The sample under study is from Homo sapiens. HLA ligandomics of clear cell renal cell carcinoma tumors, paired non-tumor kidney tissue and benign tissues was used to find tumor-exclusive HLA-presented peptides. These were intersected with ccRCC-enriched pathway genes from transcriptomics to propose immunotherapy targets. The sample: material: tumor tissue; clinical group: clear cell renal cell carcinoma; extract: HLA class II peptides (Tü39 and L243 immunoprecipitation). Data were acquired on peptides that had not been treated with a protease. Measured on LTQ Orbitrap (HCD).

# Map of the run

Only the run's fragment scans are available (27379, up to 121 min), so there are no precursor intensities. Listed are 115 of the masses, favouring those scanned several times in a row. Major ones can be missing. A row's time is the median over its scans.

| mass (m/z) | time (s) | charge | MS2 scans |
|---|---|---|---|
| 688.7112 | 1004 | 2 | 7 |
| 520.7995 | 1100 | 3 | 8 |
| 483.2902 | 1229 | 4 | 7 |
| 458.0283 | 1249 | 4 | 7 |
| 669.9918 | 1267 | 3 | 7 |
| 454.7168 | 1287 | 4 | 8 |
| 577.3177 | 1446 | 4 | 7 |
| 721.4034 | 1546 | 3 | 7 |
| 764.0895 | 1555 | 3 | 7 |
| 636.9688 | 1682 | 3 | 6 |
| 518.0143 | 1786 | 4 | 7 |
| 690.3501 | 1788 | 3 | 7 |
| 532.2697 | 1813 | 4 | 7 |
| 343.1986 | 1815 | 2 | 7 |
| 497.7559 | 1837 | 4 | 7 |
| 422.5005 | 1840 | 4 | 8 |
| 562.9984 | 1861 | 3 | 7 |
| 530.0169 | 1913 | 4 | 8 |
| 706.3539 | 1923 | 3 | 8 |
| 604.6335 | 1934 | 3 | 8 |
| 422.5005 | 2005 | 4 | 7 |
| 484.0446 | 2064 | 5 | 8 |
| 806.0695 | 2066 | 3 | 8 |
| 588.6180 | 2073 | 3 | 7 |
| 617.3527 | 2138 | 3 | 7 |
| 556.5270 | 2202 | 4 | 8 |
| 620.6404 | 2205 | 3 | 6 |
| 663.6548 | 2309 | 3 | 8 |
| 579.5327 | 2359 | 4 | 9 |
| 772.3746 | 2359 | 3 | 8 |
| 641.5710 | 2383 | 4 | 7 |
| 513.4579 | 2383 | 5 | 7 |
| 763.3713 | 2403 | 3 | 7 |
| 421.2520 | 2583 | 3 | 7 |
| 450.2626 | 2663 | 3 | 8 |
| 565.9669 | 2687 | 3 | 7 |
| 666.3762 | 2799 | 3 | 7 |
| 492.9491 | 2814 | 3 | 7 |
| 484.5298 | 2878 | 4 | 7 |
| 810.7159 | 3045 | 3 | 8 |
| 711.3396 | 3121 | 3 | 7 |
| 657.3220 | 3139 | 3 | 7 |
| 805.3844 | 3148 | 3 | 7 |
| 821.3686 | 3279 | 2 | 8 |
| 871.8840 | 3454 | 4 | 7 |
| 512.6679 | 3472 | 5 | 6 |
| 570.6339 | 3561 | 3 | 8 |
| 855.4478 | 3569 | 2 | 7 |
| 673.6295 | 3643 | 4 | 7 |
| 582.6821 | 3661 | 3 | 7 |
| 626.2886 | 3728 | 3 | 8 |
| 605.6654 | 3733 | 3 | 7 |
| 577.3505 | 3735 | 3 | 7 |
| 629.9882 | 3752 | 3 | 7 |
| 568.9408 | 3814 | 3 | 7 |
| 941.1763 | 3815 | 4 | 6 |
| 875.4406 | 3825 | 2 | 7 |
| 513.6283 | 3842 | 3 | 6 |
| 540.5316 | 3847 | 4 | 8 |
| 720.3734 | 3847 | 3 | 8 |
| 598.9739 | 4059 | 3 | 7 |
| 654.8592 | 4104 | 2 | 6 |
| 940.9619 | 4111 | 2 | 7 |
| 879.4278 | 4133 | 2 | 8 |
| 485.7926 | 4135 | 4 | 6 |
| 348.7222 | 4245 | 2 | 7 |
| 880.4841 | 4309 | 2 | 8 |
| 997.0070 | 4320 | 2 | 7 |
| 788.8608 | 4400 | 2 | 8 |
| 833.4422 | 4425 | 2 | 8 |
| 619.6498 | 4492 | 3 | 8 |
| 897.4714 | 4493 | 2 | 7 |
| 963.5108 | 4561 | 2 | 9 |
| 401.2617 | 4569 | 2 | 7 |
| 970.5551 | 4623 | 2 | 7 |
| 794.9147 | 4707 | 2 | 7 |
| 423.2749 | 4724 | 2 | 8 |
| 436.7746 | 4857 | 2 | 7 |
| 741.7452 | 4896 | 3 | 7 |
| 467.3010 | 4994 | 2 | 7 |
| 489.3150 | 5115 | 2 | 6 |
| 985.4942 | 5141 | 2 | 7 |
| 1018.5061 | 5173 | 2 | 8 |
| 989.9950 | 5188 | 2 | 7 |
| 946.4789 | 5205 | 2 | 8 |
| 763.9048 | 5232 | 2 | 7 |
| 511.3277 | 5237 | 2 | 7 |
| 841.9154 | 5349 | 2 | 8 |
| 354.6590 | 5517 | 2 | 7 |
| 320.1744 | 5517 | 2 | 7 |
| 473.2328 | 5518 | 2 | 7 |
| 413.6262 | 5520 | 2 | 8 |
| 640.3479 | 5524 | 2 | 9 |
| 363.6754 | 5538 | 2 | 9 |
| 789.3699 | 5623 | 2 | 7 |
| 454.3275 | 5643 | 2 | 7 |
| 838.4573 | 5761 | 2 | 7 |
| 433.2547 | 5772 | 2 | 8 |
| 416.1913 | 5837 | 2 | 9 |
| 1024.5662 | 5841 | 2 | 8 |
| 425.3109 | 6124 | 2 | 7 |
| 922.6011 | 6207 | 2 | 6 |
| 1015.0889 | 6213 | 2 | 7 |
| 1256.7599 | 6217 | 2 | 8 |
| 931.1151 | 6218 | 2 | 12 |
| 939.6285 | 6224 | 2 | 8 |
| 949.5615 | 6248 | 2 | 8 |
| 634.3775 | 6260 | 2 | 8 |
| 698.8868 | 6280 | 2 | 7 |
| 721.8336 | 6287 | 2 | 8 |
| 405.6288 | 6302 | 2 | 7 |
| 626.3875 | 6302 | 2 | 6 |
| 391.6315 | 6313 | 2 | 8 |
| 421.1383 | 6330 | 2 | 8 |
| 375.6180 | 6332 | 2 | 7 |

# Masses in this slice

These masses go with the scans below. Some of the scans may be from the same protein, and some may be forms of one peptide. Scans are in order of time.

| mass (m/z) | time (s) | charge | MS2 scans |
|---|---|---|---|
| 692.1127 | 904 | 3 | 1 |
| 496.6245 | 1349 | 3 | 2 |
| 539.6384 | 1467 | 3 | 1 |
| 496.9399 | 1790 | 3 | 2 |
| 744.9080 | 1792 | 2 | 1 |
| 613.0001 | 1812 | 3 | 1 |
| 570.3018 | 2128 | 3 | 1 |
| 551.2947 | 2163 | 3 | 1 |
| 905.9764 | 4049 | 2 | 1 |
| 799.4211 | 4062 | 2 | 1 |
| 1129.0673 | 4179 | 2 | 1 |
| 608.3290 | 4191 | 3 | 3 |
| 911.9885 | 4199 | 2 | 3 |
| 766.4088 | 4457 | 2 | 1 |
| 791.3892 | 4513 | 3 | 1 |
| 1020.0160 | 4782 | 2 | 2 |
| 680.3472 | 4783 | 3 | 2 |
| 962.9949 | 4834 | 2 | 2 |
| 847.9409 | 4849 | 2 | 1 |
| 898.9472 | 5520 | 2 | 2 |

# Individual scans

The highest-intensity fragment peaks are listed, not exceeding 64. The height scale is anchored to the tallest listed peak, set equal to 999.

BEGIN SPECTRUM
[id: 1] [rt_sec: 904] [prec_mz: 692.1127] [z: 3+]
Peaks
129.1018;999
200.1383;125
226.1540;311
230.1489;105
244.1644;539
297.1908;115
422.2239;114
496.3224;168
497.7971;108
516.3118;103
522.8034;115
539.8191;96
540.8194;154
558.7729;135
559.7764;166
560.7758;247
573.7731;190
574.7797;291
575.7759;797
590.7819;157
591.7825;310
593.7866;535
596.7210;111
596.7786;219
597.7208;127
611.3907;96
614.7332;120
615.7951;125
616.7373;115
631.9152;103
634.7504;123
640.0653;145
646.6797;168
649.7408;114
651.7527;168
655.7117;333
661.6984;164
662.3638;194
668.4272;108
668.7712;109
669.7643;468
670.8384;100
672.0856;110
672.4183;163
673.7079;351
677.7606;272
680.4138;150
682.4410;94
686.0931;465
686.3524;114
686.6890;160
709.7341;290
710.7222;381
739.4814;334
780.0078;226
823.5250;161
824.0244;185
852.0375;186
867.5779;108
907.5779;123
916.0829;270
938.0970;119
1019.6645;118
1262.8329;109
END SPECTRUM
Top candidate: KATKSPAKPKAVKPKAAKPK (90%)
Matched peaks: y1-H2O (129.1018), b2 (200.1383), y2-H2O (226.1540), y2 (244.1644), b5 (516.3118), y12++ (631.9152), b13++ (668.4272), y7 (739.4814), y15++ (780.0078), y16++ (823.5250), y16++ isotope (824.0244), b17++ (852.0375), y8 (867.5779), b18-NH3++ (907.5779), b18++ (916.0829), y18++ (938.0970), y12 (1262.8329)

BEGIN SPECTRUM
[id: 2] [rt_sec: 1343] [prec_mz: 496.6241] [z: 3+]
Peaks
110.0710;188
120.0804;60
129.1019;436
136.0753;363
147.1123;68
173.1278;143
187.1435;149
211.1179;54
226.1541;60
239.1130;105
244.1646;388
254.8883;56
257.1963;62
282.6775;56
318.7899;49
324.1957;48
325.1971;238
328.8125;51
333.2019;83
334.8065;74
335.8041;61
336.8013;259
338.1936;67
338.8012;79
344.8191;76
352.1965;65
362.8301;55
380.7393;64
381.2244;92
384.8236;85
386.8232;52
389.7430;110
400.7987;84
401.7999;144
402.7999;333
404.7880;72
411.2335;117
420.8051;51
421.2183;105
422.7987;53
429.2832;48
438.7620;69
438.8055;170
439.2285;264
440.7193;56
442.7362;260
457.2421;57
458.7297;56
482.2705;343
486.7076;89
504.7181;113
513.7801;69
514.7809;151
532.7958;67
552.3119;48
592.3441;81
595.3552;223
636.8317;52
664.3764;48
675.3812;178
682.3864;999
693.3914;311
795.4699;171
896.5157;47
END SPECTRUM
Top candidate: KKATYTISITHPK (99%)
Matched peaks: immonium H (110.0710), b2++ (129.1019), immonium Y (136.0753), y1 (147.1123), int. TH-CO (211.1179), y2-H2O (226.1541), int. TH (239.1130), y2 (244.1646), b2 (257.1963), b6-H2O++ (338.1936), int. ITH (352.1965), y3 (381.2244), b4 (429.2832), int. SITH (439.2285), y4 (482.2705), b5 (592.3441), y5 (595.3552), y6-H2O (664.3764), b6-H2O (675.3812), y6 (682.3864), b6 (693.3914), y7 (795.4699), y8 (896.5157)

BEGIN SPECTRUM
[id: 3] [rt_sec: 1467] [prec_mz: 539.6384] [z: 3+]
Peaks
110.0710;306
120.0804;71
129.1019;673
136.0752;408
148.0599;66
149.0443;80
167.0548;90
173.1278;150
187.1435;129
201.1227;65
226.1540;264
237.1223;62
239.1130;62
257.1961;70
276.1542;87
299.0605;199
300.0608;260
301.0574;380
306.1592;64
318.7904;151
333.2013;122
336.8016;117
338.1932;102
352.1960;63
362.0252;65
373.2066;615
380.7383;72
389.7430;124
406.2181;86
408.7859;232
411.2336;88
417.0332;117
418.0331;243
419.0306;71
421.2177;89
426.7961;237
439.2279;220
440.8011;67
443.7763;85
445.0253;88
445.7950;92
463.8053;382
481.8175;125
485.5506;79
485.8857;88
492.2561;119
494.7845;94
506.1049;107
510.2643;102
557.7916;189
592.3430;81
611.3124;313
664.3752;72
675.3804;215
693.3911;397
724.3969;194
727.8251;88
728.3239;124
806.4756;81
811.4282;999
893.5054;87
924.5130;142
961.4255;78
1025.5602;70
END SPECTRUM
Relative to scan 2, the neutral mass is about 129.04 Da heavier. Recurring here: that scan's b2, b2++, b5 and b6. Moved by the same mass: that scan's y1 to 276.1542 (y2 here), y2 to 373.2066 (y3 here), y3 to 510.2643 (y4 here), y4 to 611.3124 (y5 here), y5 to 724.3969 (y6 here).
Top candidate: KKATYTISITHPKE (99%)
Matched peaks: immonium H (110.0710), b2++ (129.1019), immonium Y (136.0752), y1 (148.0599), int. IS-CO (173.1278), int. IS (201.1227), int. PK (226.1540), int. TH (239.1130), b2 (257.1961), y2 (276.1542), y5++ (306.1592), b6-H2O++ (338.1932), int. ITH (352.1960), y3 (373.2066), y7++ (406.2181), int. SITH (439.2279), y4-H2O (492.2561), y4 (510.2643), b5 (592.3430), y5 (611.3124), b6-H2O (675.3804), b6 (693.3911), y6 (724.3969), b7 (806.4756), y7 (811.4282), b8 (893.5054), y8 (924.5130), y9 (1025.5602)

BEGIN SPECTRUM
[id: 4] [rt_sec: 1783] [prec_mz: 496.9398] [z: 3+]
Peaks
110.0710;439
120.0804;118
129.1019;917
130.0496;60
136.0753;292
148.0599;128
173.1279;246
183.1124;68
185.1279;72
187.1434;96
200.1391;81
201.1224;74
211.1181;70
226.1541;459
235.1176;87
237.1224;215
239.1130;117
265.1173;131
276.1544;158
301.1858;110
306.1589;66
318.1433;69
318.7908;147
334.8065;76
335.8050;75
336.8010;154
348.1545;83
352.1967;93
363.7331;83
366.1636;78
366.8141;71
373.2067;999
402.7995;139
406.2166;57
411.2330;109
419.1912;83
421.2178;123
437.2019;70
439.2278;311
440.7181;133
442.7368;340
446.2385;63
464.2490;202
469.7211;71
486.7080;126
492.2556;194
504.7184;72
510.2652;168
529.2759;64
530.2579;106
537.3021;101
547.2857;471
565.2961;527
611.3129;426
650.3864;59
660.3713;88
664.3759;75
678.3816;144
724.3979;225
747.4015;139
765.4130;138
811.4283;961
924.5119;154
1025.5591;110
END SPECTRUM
Relative to scan 3, this peptide measures about 128.10 Da lighter. Recurring here: that scan's y4, y5, y5++, y6, y7, y7++, y8 and y9. Shifted by that mass: that scan's b5 to 464.2490 (b4 here), b6 to 565.2961 (b5 here), b7 to 678.3816 (b6 here), b8 to 765.4130 (b7 here).
Top candidate: KATYTISITHPKE (99%)
Matched peaks: immonium H (110.0710), y1-H2O (130.0496), immonium Y (136.0753), y1 (148.0599), int. IS-CO (173.1279), b2-NH3 (183.1124), b2 (200.1391), int. IS (201.1224), int. TH-CO (211.1181), int. PK (226.1541), int. HP (235.1176), int. TY-CO (237.1224), int. TH (239.1130), int. TY (265.1173), y2 (276.1544), b3 (301.1858), y5++ (306.1589), int. TYT-H2O (348.1545), int. ITH (352.1967), int. TYT (366.1636), y3 (373.2067), y7++ (406.2166), int. ATYT (437.2019), int. SITH (439.2278), b4-H2O (446.2385), b4 (464.2490), y4-H2O (492.2556), y4 (510.2652), a5 (537.3021), b5-H2O (547.2857), b5 (565.2961), y5 (611.3129), a6 (650.3864), b6-H2O (660.3713), b6 (678.3816), y6 (724.3979), b7-H2O (747.4015), b7 (765.4130), y7 (811.4283), y8 (924.5119), y9 (1025.5591)

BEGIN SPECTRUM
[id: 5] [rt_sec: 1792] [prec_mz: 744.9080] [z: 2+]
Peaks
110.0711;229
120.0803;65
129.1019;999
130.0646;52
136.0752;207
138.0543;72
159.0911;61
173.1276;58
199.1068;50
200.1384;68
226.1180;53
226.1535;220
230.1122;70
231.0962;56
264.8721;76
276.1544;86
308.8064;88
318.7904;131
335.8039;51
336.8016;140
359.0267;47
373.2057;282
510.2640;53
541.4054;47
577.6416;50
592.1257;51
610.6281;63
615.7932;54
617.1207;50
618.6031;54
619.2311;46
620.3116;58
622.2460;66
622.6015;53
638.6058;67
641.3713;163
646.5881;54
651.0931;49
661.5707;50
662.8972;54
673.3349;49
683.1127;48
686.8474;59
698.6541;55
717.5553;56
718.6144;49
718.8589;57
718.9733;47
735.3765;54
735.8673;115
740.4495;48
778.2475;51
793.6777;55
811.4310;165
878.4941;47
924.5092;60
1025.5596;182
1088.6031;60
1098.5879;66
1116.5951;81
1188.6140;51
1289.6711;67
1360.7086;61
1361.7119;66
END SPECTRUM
The same neutral mass as scan 4, at another charge and at about the same time. The peaks in common include that scan's b2, y2, y3, y4, y7, y8 and y9.
Top candidate: KATYTISITHPKE (99%)
Matched peaks: immonium H (110.0711), immonium Y (136.0752), b2 (200.1384), y2 (276.1544), y3 (373.2057), y4 (510.2640), y7 (811.4310), b8 (878.4941), y8 (924.5092), y9 (1025.5596), a10 (1088.6031), b10-H2O (1098.5879), b10 (1116.5951), y10 (1188.6140), y11 (1289.6711), y12 (1360.7086), y12 isotope (1361.7119)

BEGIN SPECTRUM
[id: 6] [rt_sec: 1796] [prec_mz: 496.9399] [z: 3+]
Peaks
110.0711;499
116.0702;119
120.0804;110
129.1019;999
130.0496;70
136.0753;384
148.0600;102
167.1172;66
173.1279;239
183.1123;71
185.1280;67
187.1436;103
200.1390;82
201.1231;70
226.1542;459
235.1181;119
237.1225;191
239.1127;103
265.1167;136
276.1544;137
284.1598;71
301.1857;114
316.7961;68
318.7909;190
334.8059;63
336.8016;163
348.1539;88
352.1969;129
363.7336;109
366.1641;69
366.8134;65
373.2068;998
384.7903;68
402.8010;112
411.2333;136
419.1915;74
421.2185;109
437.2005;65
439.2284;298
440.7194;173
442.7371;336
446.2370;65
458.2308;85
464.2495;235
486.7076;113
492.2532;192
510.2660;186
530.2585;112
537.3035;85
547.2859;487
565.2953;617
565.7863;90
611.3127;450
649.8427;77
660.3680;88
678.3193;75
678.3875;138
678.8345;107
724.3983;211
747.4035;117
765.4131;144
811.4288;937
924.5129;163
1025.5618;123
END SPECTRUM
Same precursor as scan 4 and at about the same time. Recurring here: that scan's y2, y3, y4, y5, y6, y7, y8 and y9.
Top candidate: KATYTISITHPKE (99%)
Matched peaks: immonium H (110.0711), y1-H2O (130.0496), immonium Y (136.0753), y1 (148.0600), int. IS-CO (173.1279), b2-NH3 (183.1123), b2 (200.1390), int. IS (201.1231), int. PK (226.1542), int. HP (235.1181), int. TY-CO (237.1225), int. TH (239.1127), int. TY (265.1167), y2 (276.1544), b3-NH3 (284.1598), b3 (301.1857), int. TYT-H2O (348.1539), int. ITH (352.1969), int. TYT (366.1641), y3 (373.2068), int. ATYT (437.2005), int. SITH (439.2284), b4-H2O (446.2370), b4 (464.2495), y4-H2O (492.2532), y4 (510.2660), a5 (537.3035), b5-H2O (547.2859), b5 (565.2953), y5 (611.3127), b6-H2O (660.3680), b6 (678.3875), y6 (724.3983), b7-H2O (747.4035), b7 (765.4131), y7 (811.4288), y8 (924.5129), y9 (1025.5618)

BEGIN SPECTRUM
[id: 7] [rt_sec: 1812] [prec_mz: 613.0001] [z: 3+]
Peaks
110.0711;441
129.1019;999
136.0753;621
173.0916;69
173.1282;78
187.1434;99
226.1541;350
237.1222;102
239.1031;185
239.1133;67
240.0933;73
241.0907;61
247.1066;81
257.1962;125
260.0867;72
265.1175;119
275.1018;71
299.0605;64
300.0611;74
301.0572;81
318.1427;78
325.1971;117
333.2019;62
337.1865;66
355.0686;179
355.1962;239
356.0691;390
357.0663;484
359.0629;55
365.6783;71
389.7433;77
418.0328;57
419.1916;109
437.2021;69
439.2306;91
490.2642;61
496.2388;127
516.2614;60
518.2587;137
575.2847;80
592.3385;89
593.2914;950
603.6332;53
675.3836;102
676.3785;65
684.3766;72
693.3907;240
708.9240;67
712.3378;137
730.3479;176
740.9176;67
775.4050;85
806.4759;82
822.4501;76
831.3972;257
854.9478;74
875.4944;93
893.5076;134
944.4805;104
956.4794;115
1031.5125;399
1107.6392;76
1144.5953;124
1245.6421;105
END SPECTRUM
Against scan 3, the neutral mass is about 220.09 Da heavier. Shared peaks include that scan's b2, b2++, b5, b6, b7 and b8. Shifted by that mass: scan 3's y2 to 496.2388 (y4 here), y3 to 593.2914 (y5 here), y4 to 730.3479 (y6 here), y5 to 831.3972 (y7 here), y6 to 944.4805 (y8 here).
Top candidate: KKATYTISITHPKEYG (99%)
Matched peaks: immonium H (110.0711), b2++ (129.1019), immonium Y (136.0753), int. AT (173.0916), int. PK (226.1541), int. TY-CO (237.1222), y2 (239.1031), int. TH (239.1133), int. TY-H2O (247.1066), b2 (257.1962), int. TY (265.1175), int. PKE-H2O (337.1865), int. PKE (355.1962), y6++ (365.6783), int. ATYT (437.2021), int. SITH (439.2306), y4 (496.2388), y9++ (516.2614), int. PKEY (518.2587), y5-H2O (575.2847), b5 (592.3385), y5 (593.2914), b6-H2O (675.3836), b6 (693.3907), y6-H2O (712.3378), y6 (730.3479), b7 (806.4759), y7 (831.3972), y15++ (854.9478), b8-H2O (875.4944), b8 (893.5076), y8 (944.4805), y9 (1031.5125), b10 (1107.6392), y10 (1144.5953), y11 (1245.6421)

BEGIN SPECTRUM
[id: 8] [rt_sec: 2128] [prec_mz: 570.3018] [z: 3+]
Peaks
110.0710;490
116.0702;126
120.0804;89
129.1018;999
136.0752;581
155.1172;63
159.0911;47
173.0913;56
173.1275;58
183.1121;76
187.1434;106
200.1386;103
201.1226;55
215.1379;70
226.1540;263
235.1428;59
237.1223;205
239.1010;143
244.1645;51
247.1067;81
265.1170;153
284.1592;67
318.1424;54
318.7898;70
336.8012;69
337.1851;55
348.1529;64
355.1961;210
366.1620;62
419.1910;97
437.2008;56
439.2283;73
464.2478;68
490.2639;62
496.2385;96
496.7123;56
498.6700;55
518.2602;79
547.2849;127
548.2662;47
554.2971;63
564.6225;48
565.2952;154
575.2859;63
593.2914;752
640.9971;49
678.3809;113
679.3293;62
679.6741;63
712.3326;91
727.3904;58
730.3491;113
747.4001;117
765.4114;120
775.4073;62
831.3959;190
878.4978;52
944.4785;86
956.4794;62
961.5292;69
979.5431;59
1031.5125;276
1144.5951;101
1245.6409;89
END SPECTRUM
Relative to scan 7, this peptide measures about 128.09 Da lighter. Shared peaks include scan 7's y4, y5, y6, y7, y8, y9, y10 and y11. Moved by the same mass: scan 7's b5 to 464.2478 (b4 here), b6 to 565.2952 (b5 here), b7 to 678.3809 (b6 here), b8 to 765.4114 (b7 here), b10 to 979.5431 (b9 here).
Top candidate: KATYTISITHPKEYG (99%)
Matched peaks: immonium H (110.0710), immonium Y (136.0752), int. AT (173.0913), int. IS-CO (173.1275), b2-NH3 (183.1121), int. TI-CO (187.1434), b2 (200.1386), int. IS (201.1226), int. TI (215.1379), int. PK (226.1540), int. TY-CO (237.1223), y2 (239.1010), int. TY-H2O (247.1067), int. TY (265.1170), b3-NH3 (284.1592), int. PKE-H2O (337.1851), int. TYT-H2O (348.1529), int. PKE (355.1961), int. TYT (366.1620), int. ATYT (437.2008), int. SITH (439.2283), b4 (464.2478), y4 (496.2385), int. PKEY (518.2602), b5-H2O (547.2849), b5-NH3 (548.2662), prec-NH3+++ (564.6225), b5 (565.2952), y5-H2O (575.2859), y5 (593.2914), b6 (678.3809), y6-H2O (712.3326), b13-NH3++ (727.3904), y6 (730.3491), b7-H2O (747.4001), b7 (765.4114), y7 (831.3959), b8 (878.4978), y8 (944.4785), b9-H2O (961.5292), b9 (979.5431), y9 (1031.5125), y10 (1144.5951), y11 (1245.6409)

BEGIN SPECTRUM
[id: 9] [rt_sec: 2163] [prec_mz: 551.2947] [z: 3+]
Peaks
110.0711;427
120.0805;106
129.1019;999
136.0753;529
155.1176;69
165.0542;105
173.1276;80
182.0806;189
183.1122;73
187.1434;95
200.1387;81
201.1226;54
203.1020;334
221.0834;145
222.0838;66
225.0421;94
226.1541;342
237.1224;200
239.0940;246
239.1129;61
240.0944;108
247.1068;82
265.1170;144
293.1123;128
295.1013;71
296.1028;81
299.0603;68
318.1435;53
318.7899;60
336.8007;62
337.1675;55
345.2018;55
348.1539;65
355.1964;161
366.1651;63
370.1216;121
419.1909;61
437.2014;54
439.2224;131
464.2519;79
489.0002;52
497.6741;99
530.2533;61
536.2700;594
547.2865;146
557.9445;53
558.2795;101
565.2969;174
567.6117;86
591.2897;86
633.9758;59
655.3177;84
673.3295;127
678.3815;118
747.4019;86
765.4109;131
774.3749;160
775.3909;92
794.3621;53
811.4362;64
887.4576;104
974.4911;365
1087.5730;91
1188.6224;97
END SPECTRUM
Compared with scan 8, the neutral mass is about 57.02 Da lighter. Recurring here: that scan's b2, b4, b5, b6 and b7. Moved by the same mass: scan 8's y2 to 182.0806 (y1 here), y4 to 439.2224 (y3 here), y5 to 536.2700 (y4 here), y6 to 673.3295 (y5 here), y7 to 774.3749 (y6 here).
Top candidate: KATYTISITHPKEY (99%)
Matched peaks: immonium H (110.0711), immonium Y (136.0753), int. IS-CO (173.1276), y1 (182.0806), b2-NH3 (183.1122), b2 (200.1387), int. IS (201.1226), int. PK (226.1541), int. TY-CO (237.1224), int. TH (239.1129), int. TY-H2O (247.1068), int. TY (265.1170), y2-H2O (293.1123), y5++ (337.1675), int. TYT-H2O (348.1539), int. PKE (355.1964), int. TYT (366.1651), int. ATYT (437.2014), y3 (439.2224), b4 (464.2519), y4 (536.2700), b5-H2O (547.2865), b5 (565.2969), y5-H2O (655.3177), y5 (673.3295), b6 (678.3815), b7-H2O (747.4019), b7 (765.4109), y6 (774.3749), y7 (887.4576), y8 (974.4911), y9 (1087.5730), y10 (1188.6224)

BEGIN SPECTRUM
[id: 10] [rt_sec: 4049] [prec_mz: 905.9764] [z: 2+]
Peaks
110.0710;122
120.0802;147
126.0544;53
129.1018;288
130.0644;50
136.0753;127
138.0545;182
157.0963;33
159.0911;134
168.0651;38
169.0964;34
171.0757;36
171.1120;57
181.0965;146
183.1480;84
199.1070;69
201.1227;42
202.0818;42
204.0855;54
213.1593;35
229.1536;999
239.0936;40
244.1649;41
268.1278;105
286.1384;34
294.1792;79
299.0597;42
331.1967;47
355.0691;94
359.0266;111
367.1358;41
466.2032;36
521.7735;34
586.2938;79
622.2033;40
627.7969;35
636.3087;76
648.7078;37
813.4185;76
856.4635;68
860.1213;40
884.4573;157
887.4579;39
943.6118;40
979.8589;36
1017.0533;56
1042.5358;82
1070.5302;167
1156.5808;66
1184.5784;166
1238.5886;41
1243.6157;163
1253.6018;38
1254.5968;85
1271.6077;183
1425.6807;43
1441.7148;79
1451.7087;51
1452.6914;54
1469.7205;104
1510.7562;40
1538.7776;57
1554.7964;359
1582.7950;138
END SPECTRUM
Top candidate: VNESRINAWNSPTLPI (99%)
Matched peaks: immonium W (159.0911), int. PT-CO (171.1120), int. PT-H2O (181.0965), int. PT (199.1070), int. NS (202.0818), y2 (229.1536), int. SPT-H2O (268.1278), int. SPT (286.1384), b5 (586.2938), b11-NH3++ (627.7969), b11++ (636.3087), b7 (813.4185), a8 (856.4635), b8 (884.4573), a9 (1042.5358), b9 (1070.5302), a10 (1156.5808), b10 (1184.5784), a11 (1243.6157), b11-H2O (1253.6018), b11 (1271.6077), a13 (1441.7148), b13-H2O (1451.7087), b13-NH3 (1452.6914), b13 (1469.7205), a14 (1554.7964), b14 (1582.7950)

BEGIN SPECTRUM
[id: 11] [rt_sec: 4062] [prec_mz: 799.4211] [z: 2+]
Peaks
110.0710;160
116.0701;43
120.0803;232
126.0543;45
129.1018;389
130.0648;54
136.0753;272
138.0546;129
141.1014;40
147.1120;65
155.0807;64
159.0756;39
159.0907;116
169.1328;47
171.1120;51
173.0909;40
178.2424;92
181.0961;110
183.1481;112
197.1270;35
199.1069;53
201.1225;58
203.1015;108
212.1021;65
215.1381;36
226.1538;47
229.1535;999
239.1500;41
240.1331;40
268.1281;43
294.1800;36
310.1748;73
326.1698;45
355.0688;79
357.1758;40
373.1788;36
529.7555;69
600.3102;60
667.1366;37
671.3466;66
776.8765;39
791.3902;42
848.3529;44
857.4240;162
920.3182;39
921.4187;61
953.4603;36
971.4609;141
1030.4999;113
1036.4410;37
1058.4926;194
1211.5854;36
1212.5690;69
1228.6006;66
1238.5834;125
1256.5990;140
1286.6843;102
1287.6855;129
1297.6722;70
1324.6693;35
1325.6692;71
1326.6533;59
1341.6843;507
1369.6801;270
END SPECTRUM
Relative to scan 10, this peptide measures about 213.11 Da lighter. Recurring here: scan 10's y2. Shifted by that mass: scan 10's b5 to 373.1788 (b3 here), b7 to 600.3102 (b5 here), b8 to 671.3466 (b6 here), b9 to 857.4240 (b7 here), b10 to 971.4609 (b8 here).
Top candidate: ESRINAWNSPTLPI (99%)
Matched peaks: immonium W (159.0907), y2 (229.1535), b3 (373.1788), b9++ (529.7555), b5 (600.3102), b6 (671.3466), b7 (857.4240), b8-H2O (953.4603), b8 (971.4609), a9 (1030.4999), b9 (1058.4926), a11 (1228.6006), b11-H2O (1238.5834), b11 (1256.5990), a12 (1341.6843), b12 (1369.6801)

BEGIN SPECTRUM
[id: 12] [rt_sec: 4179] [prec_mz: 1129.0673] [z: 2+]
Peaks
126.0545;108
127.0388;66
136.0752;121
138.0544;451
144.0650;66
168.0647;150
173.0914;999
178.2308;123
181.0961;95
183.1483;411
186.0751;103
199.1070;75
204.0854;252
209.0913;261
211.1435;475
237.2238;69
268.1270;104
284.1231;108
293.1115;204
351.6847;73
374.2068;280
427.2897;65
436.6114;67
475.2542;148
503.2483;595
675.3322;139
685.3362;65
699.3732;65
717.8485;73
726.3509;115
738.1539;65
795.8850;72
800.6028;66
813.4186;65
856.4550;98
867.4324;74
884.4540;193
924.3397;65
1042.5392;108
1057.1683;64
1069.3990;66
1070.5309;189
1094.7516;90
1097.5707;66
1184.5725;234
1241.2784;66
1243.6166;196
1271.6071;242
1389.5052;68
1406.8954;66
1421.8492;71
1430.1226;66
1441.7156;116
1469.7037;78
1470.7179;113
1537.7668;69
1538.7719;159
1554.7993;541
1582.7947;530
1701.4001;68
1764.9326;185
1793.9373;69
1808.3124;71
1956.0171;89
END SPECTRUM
Against scan 10, this peptide measures about 446.18 Da heavier. Shared peaks include scan 10's b7, b8, b9, b10, b11, b13 and b14. Shifted by that mass: that scan's y2 to 675.3322 (y6 here).
Top candidate: VNESRINAWNSPTLPIYEPG (99%)
Matched peaks: immonium Y (136.0752), y2 (173.0914), y3-H2O (284.1231), int. PIY (374.2068), int. PIYE (503.2483), y6 (675.3322), b6 (699.3732), b13-H2O++ (726.3509), b7 (813.4186), a8 (856.4550), b8-NH3 (867.4324), b8 (884.4540), a9 (1042.5392), b9 (1070.5309), b10 (1184.5725), a11 (1243.6166), b11 (1271.6071), a13 (1441.7156), b13 (1469.7037), b13 isotope (1470.7179), a14 (1554.7993), b14 (1582.7947)

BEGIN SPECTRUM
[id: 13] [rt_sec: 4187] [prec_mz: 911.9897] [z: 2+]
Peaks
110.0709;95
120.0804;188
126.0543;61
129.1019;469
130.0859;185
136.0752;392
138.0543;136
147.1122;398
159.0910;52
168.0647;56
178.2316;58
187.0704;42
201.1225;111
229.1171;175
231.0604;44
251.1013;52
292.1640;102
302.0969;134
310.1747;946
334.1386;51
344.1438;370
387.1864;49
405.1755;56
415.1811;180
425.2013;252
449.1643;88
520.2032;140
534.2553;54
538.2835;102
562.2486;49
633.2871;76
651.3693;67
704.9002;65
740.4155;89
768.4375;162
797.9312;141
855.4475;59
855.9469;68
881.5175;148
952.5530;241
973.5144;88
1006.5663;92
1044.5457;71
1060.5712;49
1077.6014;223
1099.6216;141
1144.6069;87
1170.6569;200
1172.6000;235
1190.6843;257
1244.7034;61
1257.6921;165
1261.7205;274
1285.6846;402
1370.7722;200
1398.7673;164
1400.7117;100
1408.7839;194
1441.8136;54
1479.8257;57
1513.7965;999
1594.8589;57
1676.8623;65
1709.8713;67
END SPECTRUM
Top candidate: IDDAFALARAQLLDYK (99%)
Matched peaks: immonium F (120.0804), y1-H2O (129.1019), y1-NH3 (130.0859), immonium Y (136.0752), y1 (147.1122), int. DA (187.0704), a2 (201.1225), b2 (229.1171), int. DD (231.0604), y2-H2O (292.1640), int. DDA (302.0969), y2 (310.1747), int. DAF (334.1386), b3 (344.1438), a4 (387.1864), int. DAFA (405.1755), b4 (415.1811), y3 (425.2013), int. DDAF (449.1643), a5 (534.2553), y4 (538.2835), b5 (562.2486), b6 (633.2871), y5 (651.3693), y12++ (704.9002), y13++ (740.4155), y14++ (797.9312), y15++ (855.4475), y15++ isotope (855.9469), b9 (973.5144), y8 (1006.5663), b10 (1044.5457), y9-NH3 (1060.5712), y9 (1077.6014), a11 (1144.6069), b11 (1172.6000), y10 (1190.6843), y11-NH3 (1244.7034), a12 (1257.6921), y11 (1261.7205), b12 (1285.6846), a13 (1370.7722), b13 (1398.7673), y12 (1408.7839), y13 (1479.8257), b14 (1513.7965), y14 (1594.8589), b15 (1676.8623), y15 (1709.8713)

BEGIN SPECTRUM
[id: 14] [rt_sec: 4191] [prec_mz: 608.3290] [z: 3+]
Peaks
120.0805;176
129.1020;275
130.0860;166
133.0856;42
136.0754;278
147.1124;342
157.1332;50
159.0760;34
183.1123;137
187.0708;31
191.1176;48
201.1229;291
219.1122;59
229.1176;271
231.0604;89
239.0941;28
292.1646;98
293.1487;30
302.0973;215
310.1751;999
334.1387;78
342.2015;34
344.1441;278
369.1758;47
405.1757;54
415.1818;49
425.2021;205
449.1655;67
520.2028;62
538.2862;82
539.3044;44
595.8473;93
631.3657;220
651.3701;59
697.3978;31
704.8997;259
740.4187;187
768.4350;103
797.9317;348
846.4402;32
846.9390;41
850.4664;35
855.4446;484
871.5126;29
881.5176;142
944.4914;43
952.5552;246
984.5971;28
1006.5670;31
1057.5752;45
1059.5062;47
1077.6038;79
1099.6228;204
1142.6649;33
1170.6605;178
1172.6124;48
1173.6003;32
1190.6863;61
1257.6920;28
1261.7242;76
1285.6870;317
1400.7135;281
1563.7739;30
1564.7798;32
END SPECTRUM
The same neutral mass as scan 13, at another charge and at about the same time. The peaks in common include scan 13's y8, y9, y10, y11, y12++, y13++, y14++ and y15++.
Top candidate: IDDAFALARAQLLDYK (99%)
Matched peaks: immonium F (120.0805), y1-H2O (129.1020), y1-NH3 (130.0860), immonium Y (136.0754), y1 (147.1124), int. DA-CO (159.0760), int. DA (187.0708), int. AF-CO (191.1176), a2 (201.1229), int. AF (219.1122), b2 (229.1176), int. DD (231.0604), y2-H2O (292.1646), y2-NH3 (293.1487), int. DDA (302.0973), y2 (310.1751), int. DAF (334.1387), int. LLD (342.2015), b3 (344.1441), int. DAFA (405.1757), b4 (415.1818), y3 (425.2021), int. DDAF (449.1655), y4 (538.2862), y9++ (539.3044), y10++ (595.8473), y11++ (631.3657), y5 (651.3701), y12++ (704.8997), y13++ (740.4187), y14++ (797.9317), y15-H2O++ (846.4402), y15-NH3++ (846.9390), y7 (850.4664), y15++ (855.4446), y8 (1006.5670), y9 (1077.6038), b11 (1172.6124), y10 (1190.6863), a12 (1257.6920), y11 (1261.7242), b12 (1285.6870)

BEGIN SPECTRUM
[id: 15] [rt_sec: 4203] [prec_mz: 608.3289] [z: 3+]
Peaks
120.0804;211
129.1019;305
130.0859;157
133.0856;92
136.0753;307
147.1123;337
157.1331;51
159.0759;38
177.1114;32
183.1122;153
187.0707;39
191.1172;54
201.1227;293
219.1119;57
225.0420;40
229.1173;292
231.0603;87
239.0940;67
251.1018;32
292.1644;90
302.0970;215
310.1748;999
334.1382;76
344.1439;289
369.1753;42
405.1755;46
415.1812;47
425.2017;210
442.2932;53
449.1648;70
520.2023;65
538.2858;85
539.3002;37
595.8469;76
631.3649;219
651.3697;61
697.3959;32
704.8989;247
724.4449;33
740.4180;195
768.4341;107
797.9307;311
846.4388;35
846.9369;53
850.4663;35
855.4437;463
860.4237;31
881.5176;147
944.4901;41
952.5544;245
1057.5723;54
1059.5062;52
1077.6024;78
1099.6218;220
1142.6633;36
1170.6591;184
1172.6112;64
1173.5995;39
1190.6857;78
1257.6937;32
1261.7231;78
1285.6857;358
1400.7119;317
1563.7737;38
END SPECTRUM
Same neutral mass as scan 13, at another charge and at about the same time. Shared peaks include scan 13's y5, y9, y10, y11, y12++, y13++, y14++ and y15++.
Top candidate: IDDAFALARAQLLDYK (99%)
Matched peaks: immonium F (120.0804), y1-H2O (129.1019), y1-NH3 (130.0859), immonium Y (136.0753), y1 (147.1123), int. DA-CO (159.0759), int. DA (187.0707), int. AF-CO (191.1172), a2 (201.1227), int. AF (219.1119), b2 (229.1173), int. DD (231.0603), y2-H2O (292.1644), int. DDA (302.0970), y2 (310.1748), int. DAF (334.1382), b3 (344.1439), int. DAFA (405.1755), b4 (415.1812), y3 (425.2017), int. DDAF (449.1648), y4 (538.2858), y9++ (539.3002), y10++ (595.8469), y11++ (631.3649), y5 (651.3697), y12++ (704.8989), y13++ (740.4180), y14++ (797.9307), y15-H2O++ (846.4388), y15-NH3++ (846.9369), y7 (850.4663), y15++ (855.4437), y9 (1077.6024), b11 (1172.6112), y10 (1190.6857), a12 (1257.6937), y11 (1261.7231), b12 (1285.6857)

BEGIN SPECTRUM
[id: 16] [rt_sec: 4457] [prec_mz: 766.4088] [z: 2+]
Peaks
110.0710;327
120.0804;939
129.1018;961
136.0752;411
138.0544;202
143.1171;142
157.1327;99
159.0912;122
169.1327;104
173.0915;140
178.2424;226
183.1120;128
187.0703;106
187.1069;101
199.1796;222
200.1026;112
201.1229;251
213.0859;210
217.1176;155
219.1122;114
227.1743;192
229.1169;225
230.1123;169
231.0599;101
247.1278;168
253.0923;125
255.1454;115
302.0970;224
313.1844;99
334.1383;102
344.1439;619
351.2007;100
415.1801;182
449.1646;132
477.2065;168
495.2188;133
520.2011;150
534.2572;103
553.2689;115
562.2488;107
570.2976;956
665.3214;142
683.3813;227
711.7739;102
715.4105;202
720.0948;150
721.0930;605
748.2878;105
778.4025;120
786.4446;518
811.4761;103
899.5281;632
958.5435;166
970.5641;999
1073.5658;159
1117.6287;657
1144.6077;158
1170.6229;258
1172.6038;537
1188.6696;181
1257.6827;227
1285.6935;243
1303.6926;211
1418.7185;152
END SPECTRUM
Compared with scan 13, the neutral mass is about 291.16 Da lighter. The peaks in common include scan 13's b2, b3, b4, b5, b11 and b12. Shifted by that mass: that scan's y4 to 247.1278 (y2 here), y8 to 715.4105 (y6 here), y9 to 786.4446 (y7 here), y10 to 899.5281 (y8 here), y11 to 970.5641 (y9 here).
Top candidate: IDDAFALARAQLLD (99%)
Matched peaks: immonium F (120.0804), int. DA (187.0703), int. LL-CO (199.1796), int. AQ (200.1026), a2 (201.1229), int. AF (219.1122), int. LL (227.1743), b2 (229.1169), int. DD (231.0599), y2 (247.1278), int. DDA (302.0970), int. AQL (313.1844), int. DAF (334.1383), b3 (344.1439), b4 (415.1801), int. DDAF (449.1646), a5 (534.2572), b5 (562.2488), y6 (715.4105), y7 (786.4446), y8 (899.5281), y9 (970.5641), y10 (1117.6287), a11 (1144.6077), b11 (1172.6038), y11 (1188.6696), a12 (1257.6827), b12 (1285.6935), y12 (1303.6926), y13 (1418.7185)

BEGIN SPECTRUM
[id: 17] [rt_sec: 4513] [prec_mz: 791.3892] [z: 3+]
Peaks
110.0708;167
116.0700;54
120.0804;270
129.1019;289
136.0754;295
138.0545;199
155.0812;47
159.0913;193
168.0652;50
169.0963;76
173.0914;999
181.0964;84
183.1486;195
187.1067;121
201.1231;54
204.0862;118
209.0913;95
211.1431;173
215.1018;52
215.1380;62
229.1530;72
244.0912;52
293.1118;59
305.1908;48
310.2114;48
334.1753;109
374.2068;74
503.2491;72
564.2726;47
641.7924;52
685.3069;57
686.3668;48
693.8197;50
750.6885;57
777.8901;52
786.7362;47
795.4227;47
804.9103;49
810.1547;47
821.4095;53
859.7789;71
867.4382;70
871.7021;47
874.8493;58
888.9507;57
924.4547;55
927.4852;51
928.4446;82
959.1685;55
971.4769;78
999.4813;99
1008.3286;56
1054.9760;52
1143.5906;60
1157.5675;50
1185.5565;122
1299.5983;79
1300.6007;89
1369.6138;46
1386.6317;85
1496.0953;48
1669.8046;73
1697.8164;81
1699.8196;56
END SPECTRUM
Against scan 12, the neutral mass is about 115.03 Da heavier. Shared peaks include scan 12's y2. Moved by the same mass: scan 12's b7 to 928.4446 (b8 here), b8 to 999.4813 (b9 here), b9 to 1185.5565 (b10 here), b10 to 1299.5983 (b11 here), b11 to 1386.6317 (b12 here).
Top candidate: DVNESRINAWNSPTLPIYEPG (90%)
Matched peaks: immonium Y (136.0754), y2-H2O (155.0812), immonium W (159.0913), y2 (173.0914), a2 (187.1067), b2 (215.1018), int. PIY (374.2068), int. PIYE (503.2491), b11-NH3++ (641.7924), b12-NH3++ (685.3069), b12++ (693.8197), b8 (928.4446), b9 (999.4813), a10 (1157.5675), b10 (1185.5565), b11 (1299.5983), b11 isotope (1300.6007), b12-NH3 (1369.6138), b12 (1386.6317), b15 (1697.8164)

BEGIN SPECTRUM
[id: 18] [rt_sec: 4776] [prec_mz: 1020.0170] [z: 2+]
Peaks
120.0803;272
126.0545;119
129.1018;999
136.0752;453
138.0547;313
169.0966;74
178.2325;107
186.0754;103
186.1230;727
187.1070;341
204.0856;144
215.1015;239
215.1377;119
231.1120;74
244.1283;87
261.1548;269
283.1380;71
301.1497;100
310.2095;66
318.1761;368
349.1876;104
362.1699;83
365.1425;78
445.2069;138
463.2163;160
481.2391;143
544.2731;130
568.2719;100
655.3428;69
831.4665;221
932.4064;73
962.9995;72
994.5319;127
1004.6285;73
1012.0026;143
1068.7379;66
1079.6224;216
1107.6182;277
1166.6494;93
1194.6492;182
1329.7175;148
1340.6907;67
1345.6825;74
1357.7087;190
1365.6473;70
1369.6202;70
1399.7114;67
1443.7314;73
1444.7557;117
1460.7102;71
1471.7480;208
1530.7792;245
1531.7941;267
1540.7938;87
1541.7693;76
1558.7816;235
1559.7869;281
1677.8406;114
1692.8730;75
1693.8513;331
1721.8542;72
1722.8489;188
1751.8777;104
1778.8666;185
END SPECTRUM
Top candidate: DVFTVIRYISYNSYGKN (99%)
Matched peaks: immonium F (120.0803), immonium Y (136.0752), int. GK (186.1230), a2 (187.1070), b2 (215.1015), y2-NH3 (244.1283), y2 (261.1548), y3-NH3 (301.1497), y3 (318.1761), int. YGK (349.1876), b3 (362.1699), int. SYN (365.1425), b4-H2O (445.2069), b4 (463.2163), y4 (481.2391), b5-H2O (544.2731), y5 (568.2719), b7 (831.4665), y8 (932.4064), b8 (994.5319), a9 (1079.6224), b9 (1107.6182), a10 (1166.6494), b10 (1194.6492), a11 (1329.7175), b11-NH3 (1340.6907), b11 (1357.7087), y12-NH3 (1460.7102), b12 (1471.7480), a13 (1530.7792), a13 isotope (1531.7941), b13-NH3 (1541.7693), b13 (1558.7816), y13-NH3 (1559.7869), y14 (1677.8406), a14 (1693.8513), b14 (1721.8542), b15 (1778.8666)

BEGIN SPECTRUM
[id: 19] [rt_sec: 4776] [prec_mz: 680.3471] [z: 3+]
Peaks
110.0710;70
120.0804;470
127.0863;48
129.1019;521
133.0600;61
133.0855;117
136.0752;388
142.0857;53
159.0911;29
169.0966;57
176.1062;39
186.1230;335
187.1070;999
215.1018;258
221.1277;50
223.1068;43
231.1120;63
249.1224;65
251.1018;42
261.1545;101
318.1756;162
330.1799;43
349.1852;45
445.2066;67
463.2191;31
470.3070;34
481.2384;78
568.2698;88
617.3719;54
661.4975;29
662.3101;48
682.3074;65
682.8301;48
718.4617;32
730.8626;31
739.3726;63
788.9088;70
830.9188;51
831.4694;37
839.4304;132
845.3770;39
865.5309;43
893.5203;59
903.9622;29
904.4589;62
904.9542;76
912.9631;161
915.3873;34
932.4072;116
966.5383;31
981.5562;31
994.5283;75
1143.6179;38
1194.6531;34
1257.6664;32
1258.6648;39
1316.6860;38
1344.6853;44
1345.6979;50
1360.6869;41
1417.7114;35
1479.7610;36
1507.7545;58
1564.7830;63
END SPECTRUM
The same neutral mass as scan 18, in a different charge state and at about the same time. Shared peaks include that scan's b7, b8, b10, y2, y3, y4, y5 and y8.
Top candidate: DVFTVIRYISYNSYGKN (99%)
Matched peaks: immonium F (120.0804), y1 (133.0600), immonium Y (136.0752), int. GK (186.1230), a2 (187.1070), b2 (215.1018), int. FT-CO (221.1277), int. SY-CO (223.1068), int. FT-H2O (231.1120), int. FT (249.1224), int. SY (251.1018), y2 (261.1545), y3 (318.1756), int. YGK (349.1852), b4-H2O (445.2066), b4 (463.2191), int. TVIR (470.3070), y4 (481.2384), y5 (568.2698), y6 (682.3074), y11++ (682.8301), y12-NH3++ (730.8626), y12++ (739.3726), y13++ (788.9088), y14-NH3++ (830.9188), b7 (831.4694), y14++ (839.4304), y7 (845.3770), y15-H2O++ (903.9622), y15-NH3++ (904.4589), y15-NH3++ isotope (904.9542), y15++ (912.9631), y8-NH3 (915.3873), y8 (932.4072), a8 (966.5383), b8 (994.5283), b10 (1194.6531)

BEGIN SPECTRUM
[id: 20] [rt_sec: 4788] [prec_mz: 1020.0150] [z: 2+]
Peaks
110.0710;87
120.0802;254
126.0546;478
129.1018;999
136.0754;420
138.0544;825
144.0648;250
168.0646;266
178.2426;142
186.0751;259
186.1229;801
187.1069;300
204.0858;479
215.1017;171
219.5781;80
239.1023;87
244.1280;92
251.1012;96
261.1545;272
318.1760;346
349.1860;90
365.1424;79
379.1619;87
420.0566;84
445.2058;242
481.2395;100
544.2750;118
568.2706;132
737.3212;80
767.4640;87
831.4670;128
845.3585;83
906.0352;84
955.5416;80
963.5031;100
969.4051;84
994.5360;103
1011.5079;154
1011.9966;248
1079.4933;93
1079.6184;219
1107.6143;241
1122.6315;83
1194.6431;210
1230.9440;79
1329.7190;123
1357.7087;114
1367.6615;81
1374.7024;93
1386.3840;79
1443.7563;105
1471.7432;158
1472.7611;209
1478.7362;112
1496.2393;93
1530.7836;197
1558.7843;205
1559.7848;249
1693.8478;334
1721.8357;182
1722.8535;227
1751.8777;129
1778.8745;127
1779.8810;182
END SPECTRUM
Same precursor as scan 18 and at about the same time. Recurring here: scan 18's b12, b13, b14, b15, y2, y3, y4 and y5.
Top candidate: DVFTVIRYISYNSYGKN (99%)
Matched peaks: immonium F (120.0802), immonium Y (136.0754), a2 (187.1069), b2 (215.1017), y2-NH3 (244.1280), y2 (261.1545), y3 (318.1760), int. YGK (349.1860), int. SYN (365.1424), b4-H2O (445.2058), y4 (481.2395), b5-H2O (544.2750), y5 (568.2706), b7 (831.4670), b8 (994.5360), prec-NH3++ (1011.5079), a9 (1079.6184), b9 (1107.6143), b10 (1194.6431), a11 (1329.7190), b11 (1357.7087), a12 (1443.7563), b12 (1471.7432), a13 (1530.7836), b13 (1558.7843), y13-NH3 (1559.7848), a14 (1693.8478), b14 (1721.8357), b14 isotope (1722.8535), b15 (1778.8745), b15 isotope (1779.8810)

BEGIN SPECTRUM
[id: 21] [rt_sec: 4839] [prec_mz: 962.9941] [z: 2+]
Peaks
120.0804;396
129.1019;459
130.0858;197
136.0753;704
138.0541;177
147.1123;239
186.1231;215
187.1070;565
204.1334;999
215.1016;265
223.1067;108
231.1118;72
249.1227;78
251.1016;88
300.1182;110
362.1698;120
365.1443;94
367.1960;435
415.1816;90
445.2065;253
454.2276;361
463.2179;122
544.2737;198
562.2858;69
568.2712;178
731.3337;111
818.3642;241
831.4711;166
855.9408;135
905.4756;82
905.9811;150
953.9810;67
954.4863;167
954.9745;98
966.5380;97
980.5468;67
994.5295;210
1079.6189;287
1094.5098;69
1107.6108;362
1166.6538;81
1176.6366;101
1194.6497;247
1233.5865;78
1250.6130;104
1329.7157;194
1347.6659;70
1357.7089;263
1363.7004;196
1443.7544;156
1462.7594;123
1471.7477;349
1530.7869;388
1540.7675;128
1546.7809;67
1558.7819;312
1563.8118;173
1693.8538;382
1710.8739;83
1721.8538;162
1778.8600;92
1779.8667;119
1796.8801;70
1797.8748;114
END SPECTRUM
Compared with scan 20, this peptide measures about 114.04 Da lighter. Recurring here: that scan's b8, b9, b10, b11, b12, b13, b14 and b15. Shifted by that mass: that scan's y2 to 147.1123 (y1 here), y3 to 204.1334 (y2 here), y4 to 367.1960 (y3 here), y5 to 454.2276 (y4 here).
Top candidate: DVFTVIRYISYNSYGK (99%)
Matched peaks: immonium F (120.0804), y1-H2O (129.1019), y1-NH3 (130.0858), immonium Y (136.0753), y1 (147.1123), y2-H2O (186.1231), a2 (187.1070), y2 (204.1334), b2 (215.1016), int. SY-CO (223.1067), int. FT-H2O (231.1118), int. FT (249.1227), int. SY (251.1016), b3 (362.1698), int. SYN (365.1443), y3 (367.1960), b4-H2O (445.2065), y4 (454.2276), b4 (463.2179), b5-H2O (544.2737), b5 (562.2858), y5 (568.2712), y6 (731.3337), y7 (818.3642), b7 (831.4711), y14++ (855.9408), y15++ (905.4756), y15++ isotope (905.9811), prec-H2O++ (953.9810), prec-NH3++ (954.4863), a8 (966.5380), b8 (994.5295), a9 (1079.6189), y9 (1094.5098), b9 (1107.6108), a10 (1166.6538), b10-H2O (1176.6366), b10 (1194.6497), y10-NH3 (1233.5865), y10 (1250.6130), a11 (1329.7157), b11 (1357.7089), y11 (1363.7004), a12 (1443.7544), y12 (1462.7594), b12 (1471.7477), a13 (1530.7869), b13-H2O (1540.7675), y13-NH3 (1546.7809), b13 (1558.7819), y13 (1563.8118), y14-NH3 (1693.8538), y14 (1710.8739), b14 (1721.8538), b15 (1778.8600), b15 isotope (1779.8667)

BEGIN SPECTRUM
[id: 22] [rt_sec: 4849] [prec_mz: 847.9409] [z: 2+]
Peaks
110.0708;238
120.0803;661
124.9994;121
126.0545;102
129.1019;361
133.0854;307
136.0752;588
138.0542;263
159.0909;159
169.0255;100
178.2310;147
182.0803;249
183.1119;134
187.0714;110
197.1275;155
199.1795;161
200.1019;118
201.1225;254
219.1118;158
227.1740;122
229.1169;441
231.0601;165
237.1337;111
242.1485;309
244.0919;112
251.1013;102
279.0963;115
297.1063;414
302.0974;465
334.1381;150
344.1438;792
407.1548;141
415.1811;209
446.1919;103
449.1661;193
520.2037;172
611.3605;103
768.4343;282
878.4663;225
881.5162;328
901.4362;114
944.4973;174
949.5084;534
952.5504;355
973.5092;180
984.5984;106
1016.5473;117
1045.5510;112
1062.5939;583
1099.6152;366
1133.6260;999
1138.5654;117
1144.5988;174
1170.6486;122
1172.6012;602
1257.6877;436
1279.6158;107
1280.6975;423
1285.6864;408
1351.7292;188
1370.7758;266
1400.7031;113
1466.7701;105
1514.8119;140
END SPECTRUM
Compared with scan 13, this peptide measures about 128.10 Da lighter. The peaks in common include that scan's b2, b3, b4, b9, b11 and b12. Moved by the same mass: scan 13's y2 to 182.0803 (y1 here), y3 to 297.1063 (y2 here), y8 to 878.4663 (y7 here), y9 to 949.5084 (y8 here), y10 to 1062.5939 (y9 here).
Top candidate: IDDAFALARAQLLDY (99%)
Matched peaks: immonium F (120.0803), immonium Y (136.0752), y1 (182.0803), int. DA (187.0714), int. LL-CO (199.1795), int. AQ (200.1019), a2 (201.1225), int. AF (219.1118), int. LL (227.1740), b2 (229.1169), int. DD (231.0601), int. QL (242.1485), y2-H2O (279.0963), y2 (297.1063), int. DDA (302.0974), int. DAF (334.1381), b3 (344.1438), b4 (415.1811), int. DDAF (449.1661), y7 (878.4663), y8 (949.5084), b9 (973.5092), y9-NH3 (1045.5510), y9 (1062.5939), y10 (1133.6260), a11 (1144.5988), b11 (1172.6012), a12 (1257.6877), y11 (1280.6975), b12 (1285.6864), y12 (1351.7292), y13 (1466.7701)

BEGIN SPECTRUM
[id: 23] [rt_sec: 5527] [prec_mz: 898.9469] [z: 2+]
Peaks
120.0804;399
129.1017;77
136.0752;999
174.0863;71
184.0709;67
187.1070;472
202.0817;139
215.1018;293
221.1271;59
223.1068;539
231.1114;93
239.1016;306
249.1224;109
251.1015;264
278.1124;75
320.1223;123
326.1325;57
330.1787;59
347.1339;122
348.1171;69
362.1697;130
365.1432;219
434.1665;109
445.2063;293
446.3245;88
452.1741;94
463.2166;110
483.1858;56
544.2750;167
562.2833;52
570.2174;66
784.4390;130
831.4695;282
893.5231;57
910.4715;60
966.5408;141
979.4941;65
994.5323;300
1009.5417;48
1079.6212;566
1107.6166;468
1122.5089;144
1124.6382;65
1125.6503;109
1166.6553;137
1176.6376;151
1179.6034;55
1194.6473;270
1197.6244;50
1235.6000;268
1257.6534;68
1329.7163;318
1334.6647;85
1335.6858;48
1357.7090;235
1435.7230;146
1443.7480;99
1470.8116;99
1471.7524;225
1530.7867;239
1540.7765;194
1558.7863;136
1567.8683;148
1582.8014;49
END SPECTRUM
Compared with scan 21, this peptide measures about 128.09 Da lighter. The peaks in common include scan 21's b5, b7, b8, b9, b10, b11, b12 and b13. Shifted by that mass: that scan's y3 to 239.1016 (y2 here), y4 to 326.1325 (y3 here), y10 to 1122.5089 (y9 here), y11 to 1235.6000 (y10 here), y12 to 1334.6647 (y11 here).
Top candidate: DVFTVIRYISYNSYG (99%)
Matched peaks: immonium F (120.0804), immonium Y (136.0752), int. NS-CO (174.0863), int. NS-H2O (184.0709), a2 (187.1070), int. NS (202.0817), b2 (215.1018), int. FT-CO (221.1271), int. SY-CO (223.1068), int. FT-H2O (231.1114), y2 (239.1016), int. FT (249.1224), int. SY (251.1015), int. YN (278.1124), y3 (326.1325), int. SYN-H2O (347.1339), b3 (362.1697), int. SYN (365.1432), b4-H2O (445.2063), int. SYNS (452.1741), b4 (463.2166), b5-H2O (544.2750), b5 (562.2833), b7 (831.4695), a8 (966.5408), b8 (994.5323), a9 (1079.6212), b9 (1107.6166), y9 (1122.5089), a10 (1166.6553), b10-H2O (1176.6376), b10 (1194.6473), y10 (1235.6000), a11 (1329.7163), y11 (1334.6647), b11 (1357.7090), y12 (1435.7230), a12 (1443.7480), b12 (1471.7524), a13 (1530.7867), b13-H2O (1540.7765), b13 (1558.7863)

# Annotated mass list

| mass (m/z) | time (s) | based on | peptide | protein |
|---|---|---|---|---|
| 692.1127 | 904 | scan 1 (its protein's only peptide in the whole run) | KATKSPAKPKAVKPKAAKPK | H1-5 (rests on one peptide) |
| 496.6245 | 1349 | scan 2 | KKATYTISITHPK | ENPEP |
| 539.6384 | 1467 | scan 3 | KKATYTISITHPKE | ENPEP |
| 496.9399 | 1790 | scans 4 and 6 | KATYTISITHPKE | ENPEP |
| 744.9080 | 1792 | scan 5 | KATYTISITHPKE | ENPEP |
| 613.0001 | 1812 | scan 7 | KKATYTISITHPKEYG | ENPEP |
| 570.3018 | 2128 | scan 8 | KATYTISITHPKEYG | ENPEP |
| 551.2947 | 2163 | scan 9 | KATYTISITHPKEY | ENPEP |
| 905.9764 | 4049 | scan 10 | VNESRINAWNSPTLPI | UGDH |
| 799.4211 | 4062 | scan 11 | ESRINAWNSPTLPI | UGDH |
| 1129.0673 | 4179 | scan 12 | VNESRINAWNSPTLPIYEPG | UGDH |
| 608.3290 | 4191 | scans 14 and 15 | IDDAFALARAQLLDYK | ENPEP |
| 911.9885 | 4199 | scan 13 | IDDAFALARAQLLDYK | ENPEP |
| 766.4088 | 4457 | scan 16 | IDDAFALARAQLLD | ENPEP |
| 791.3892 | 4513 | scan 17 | DVNESRINAWNSPTLPIYEPG | UGDH |
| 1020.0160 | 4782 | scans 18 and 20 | DVFTVIRYISYNSYGKN | ENPEP |
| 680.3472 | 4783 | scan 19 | DVFTVIRYISYNSYGKN | ENPEP |
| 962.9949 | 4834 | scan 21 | DVFTVIRYISYNSYGK | ENPEP |
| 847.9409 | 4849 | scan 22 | IDDAFALARAQLLDY | ENPEP |
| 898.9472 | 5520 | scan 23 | DVFTVIRYISYNSYG | ENPEP |

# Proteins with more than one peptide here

- Scans 2, 3, 4, 5, 6, 7, 8, 9, 13, 14, 15, 16, 18, 19, 20, 21, 22 and 23: 12 peptides of Glutamyl aminopeptidase (ENPEP, Q07075). These scans cover residues 239-254, 659-674 and 849-865 of its 957 residues.
- Scans 10, 11, 12 and 17: 4 peptides of UDP-glucose 6-dehydrogenase (UGDH, O60701). These scans cover residues 36-56 of its 494 residues.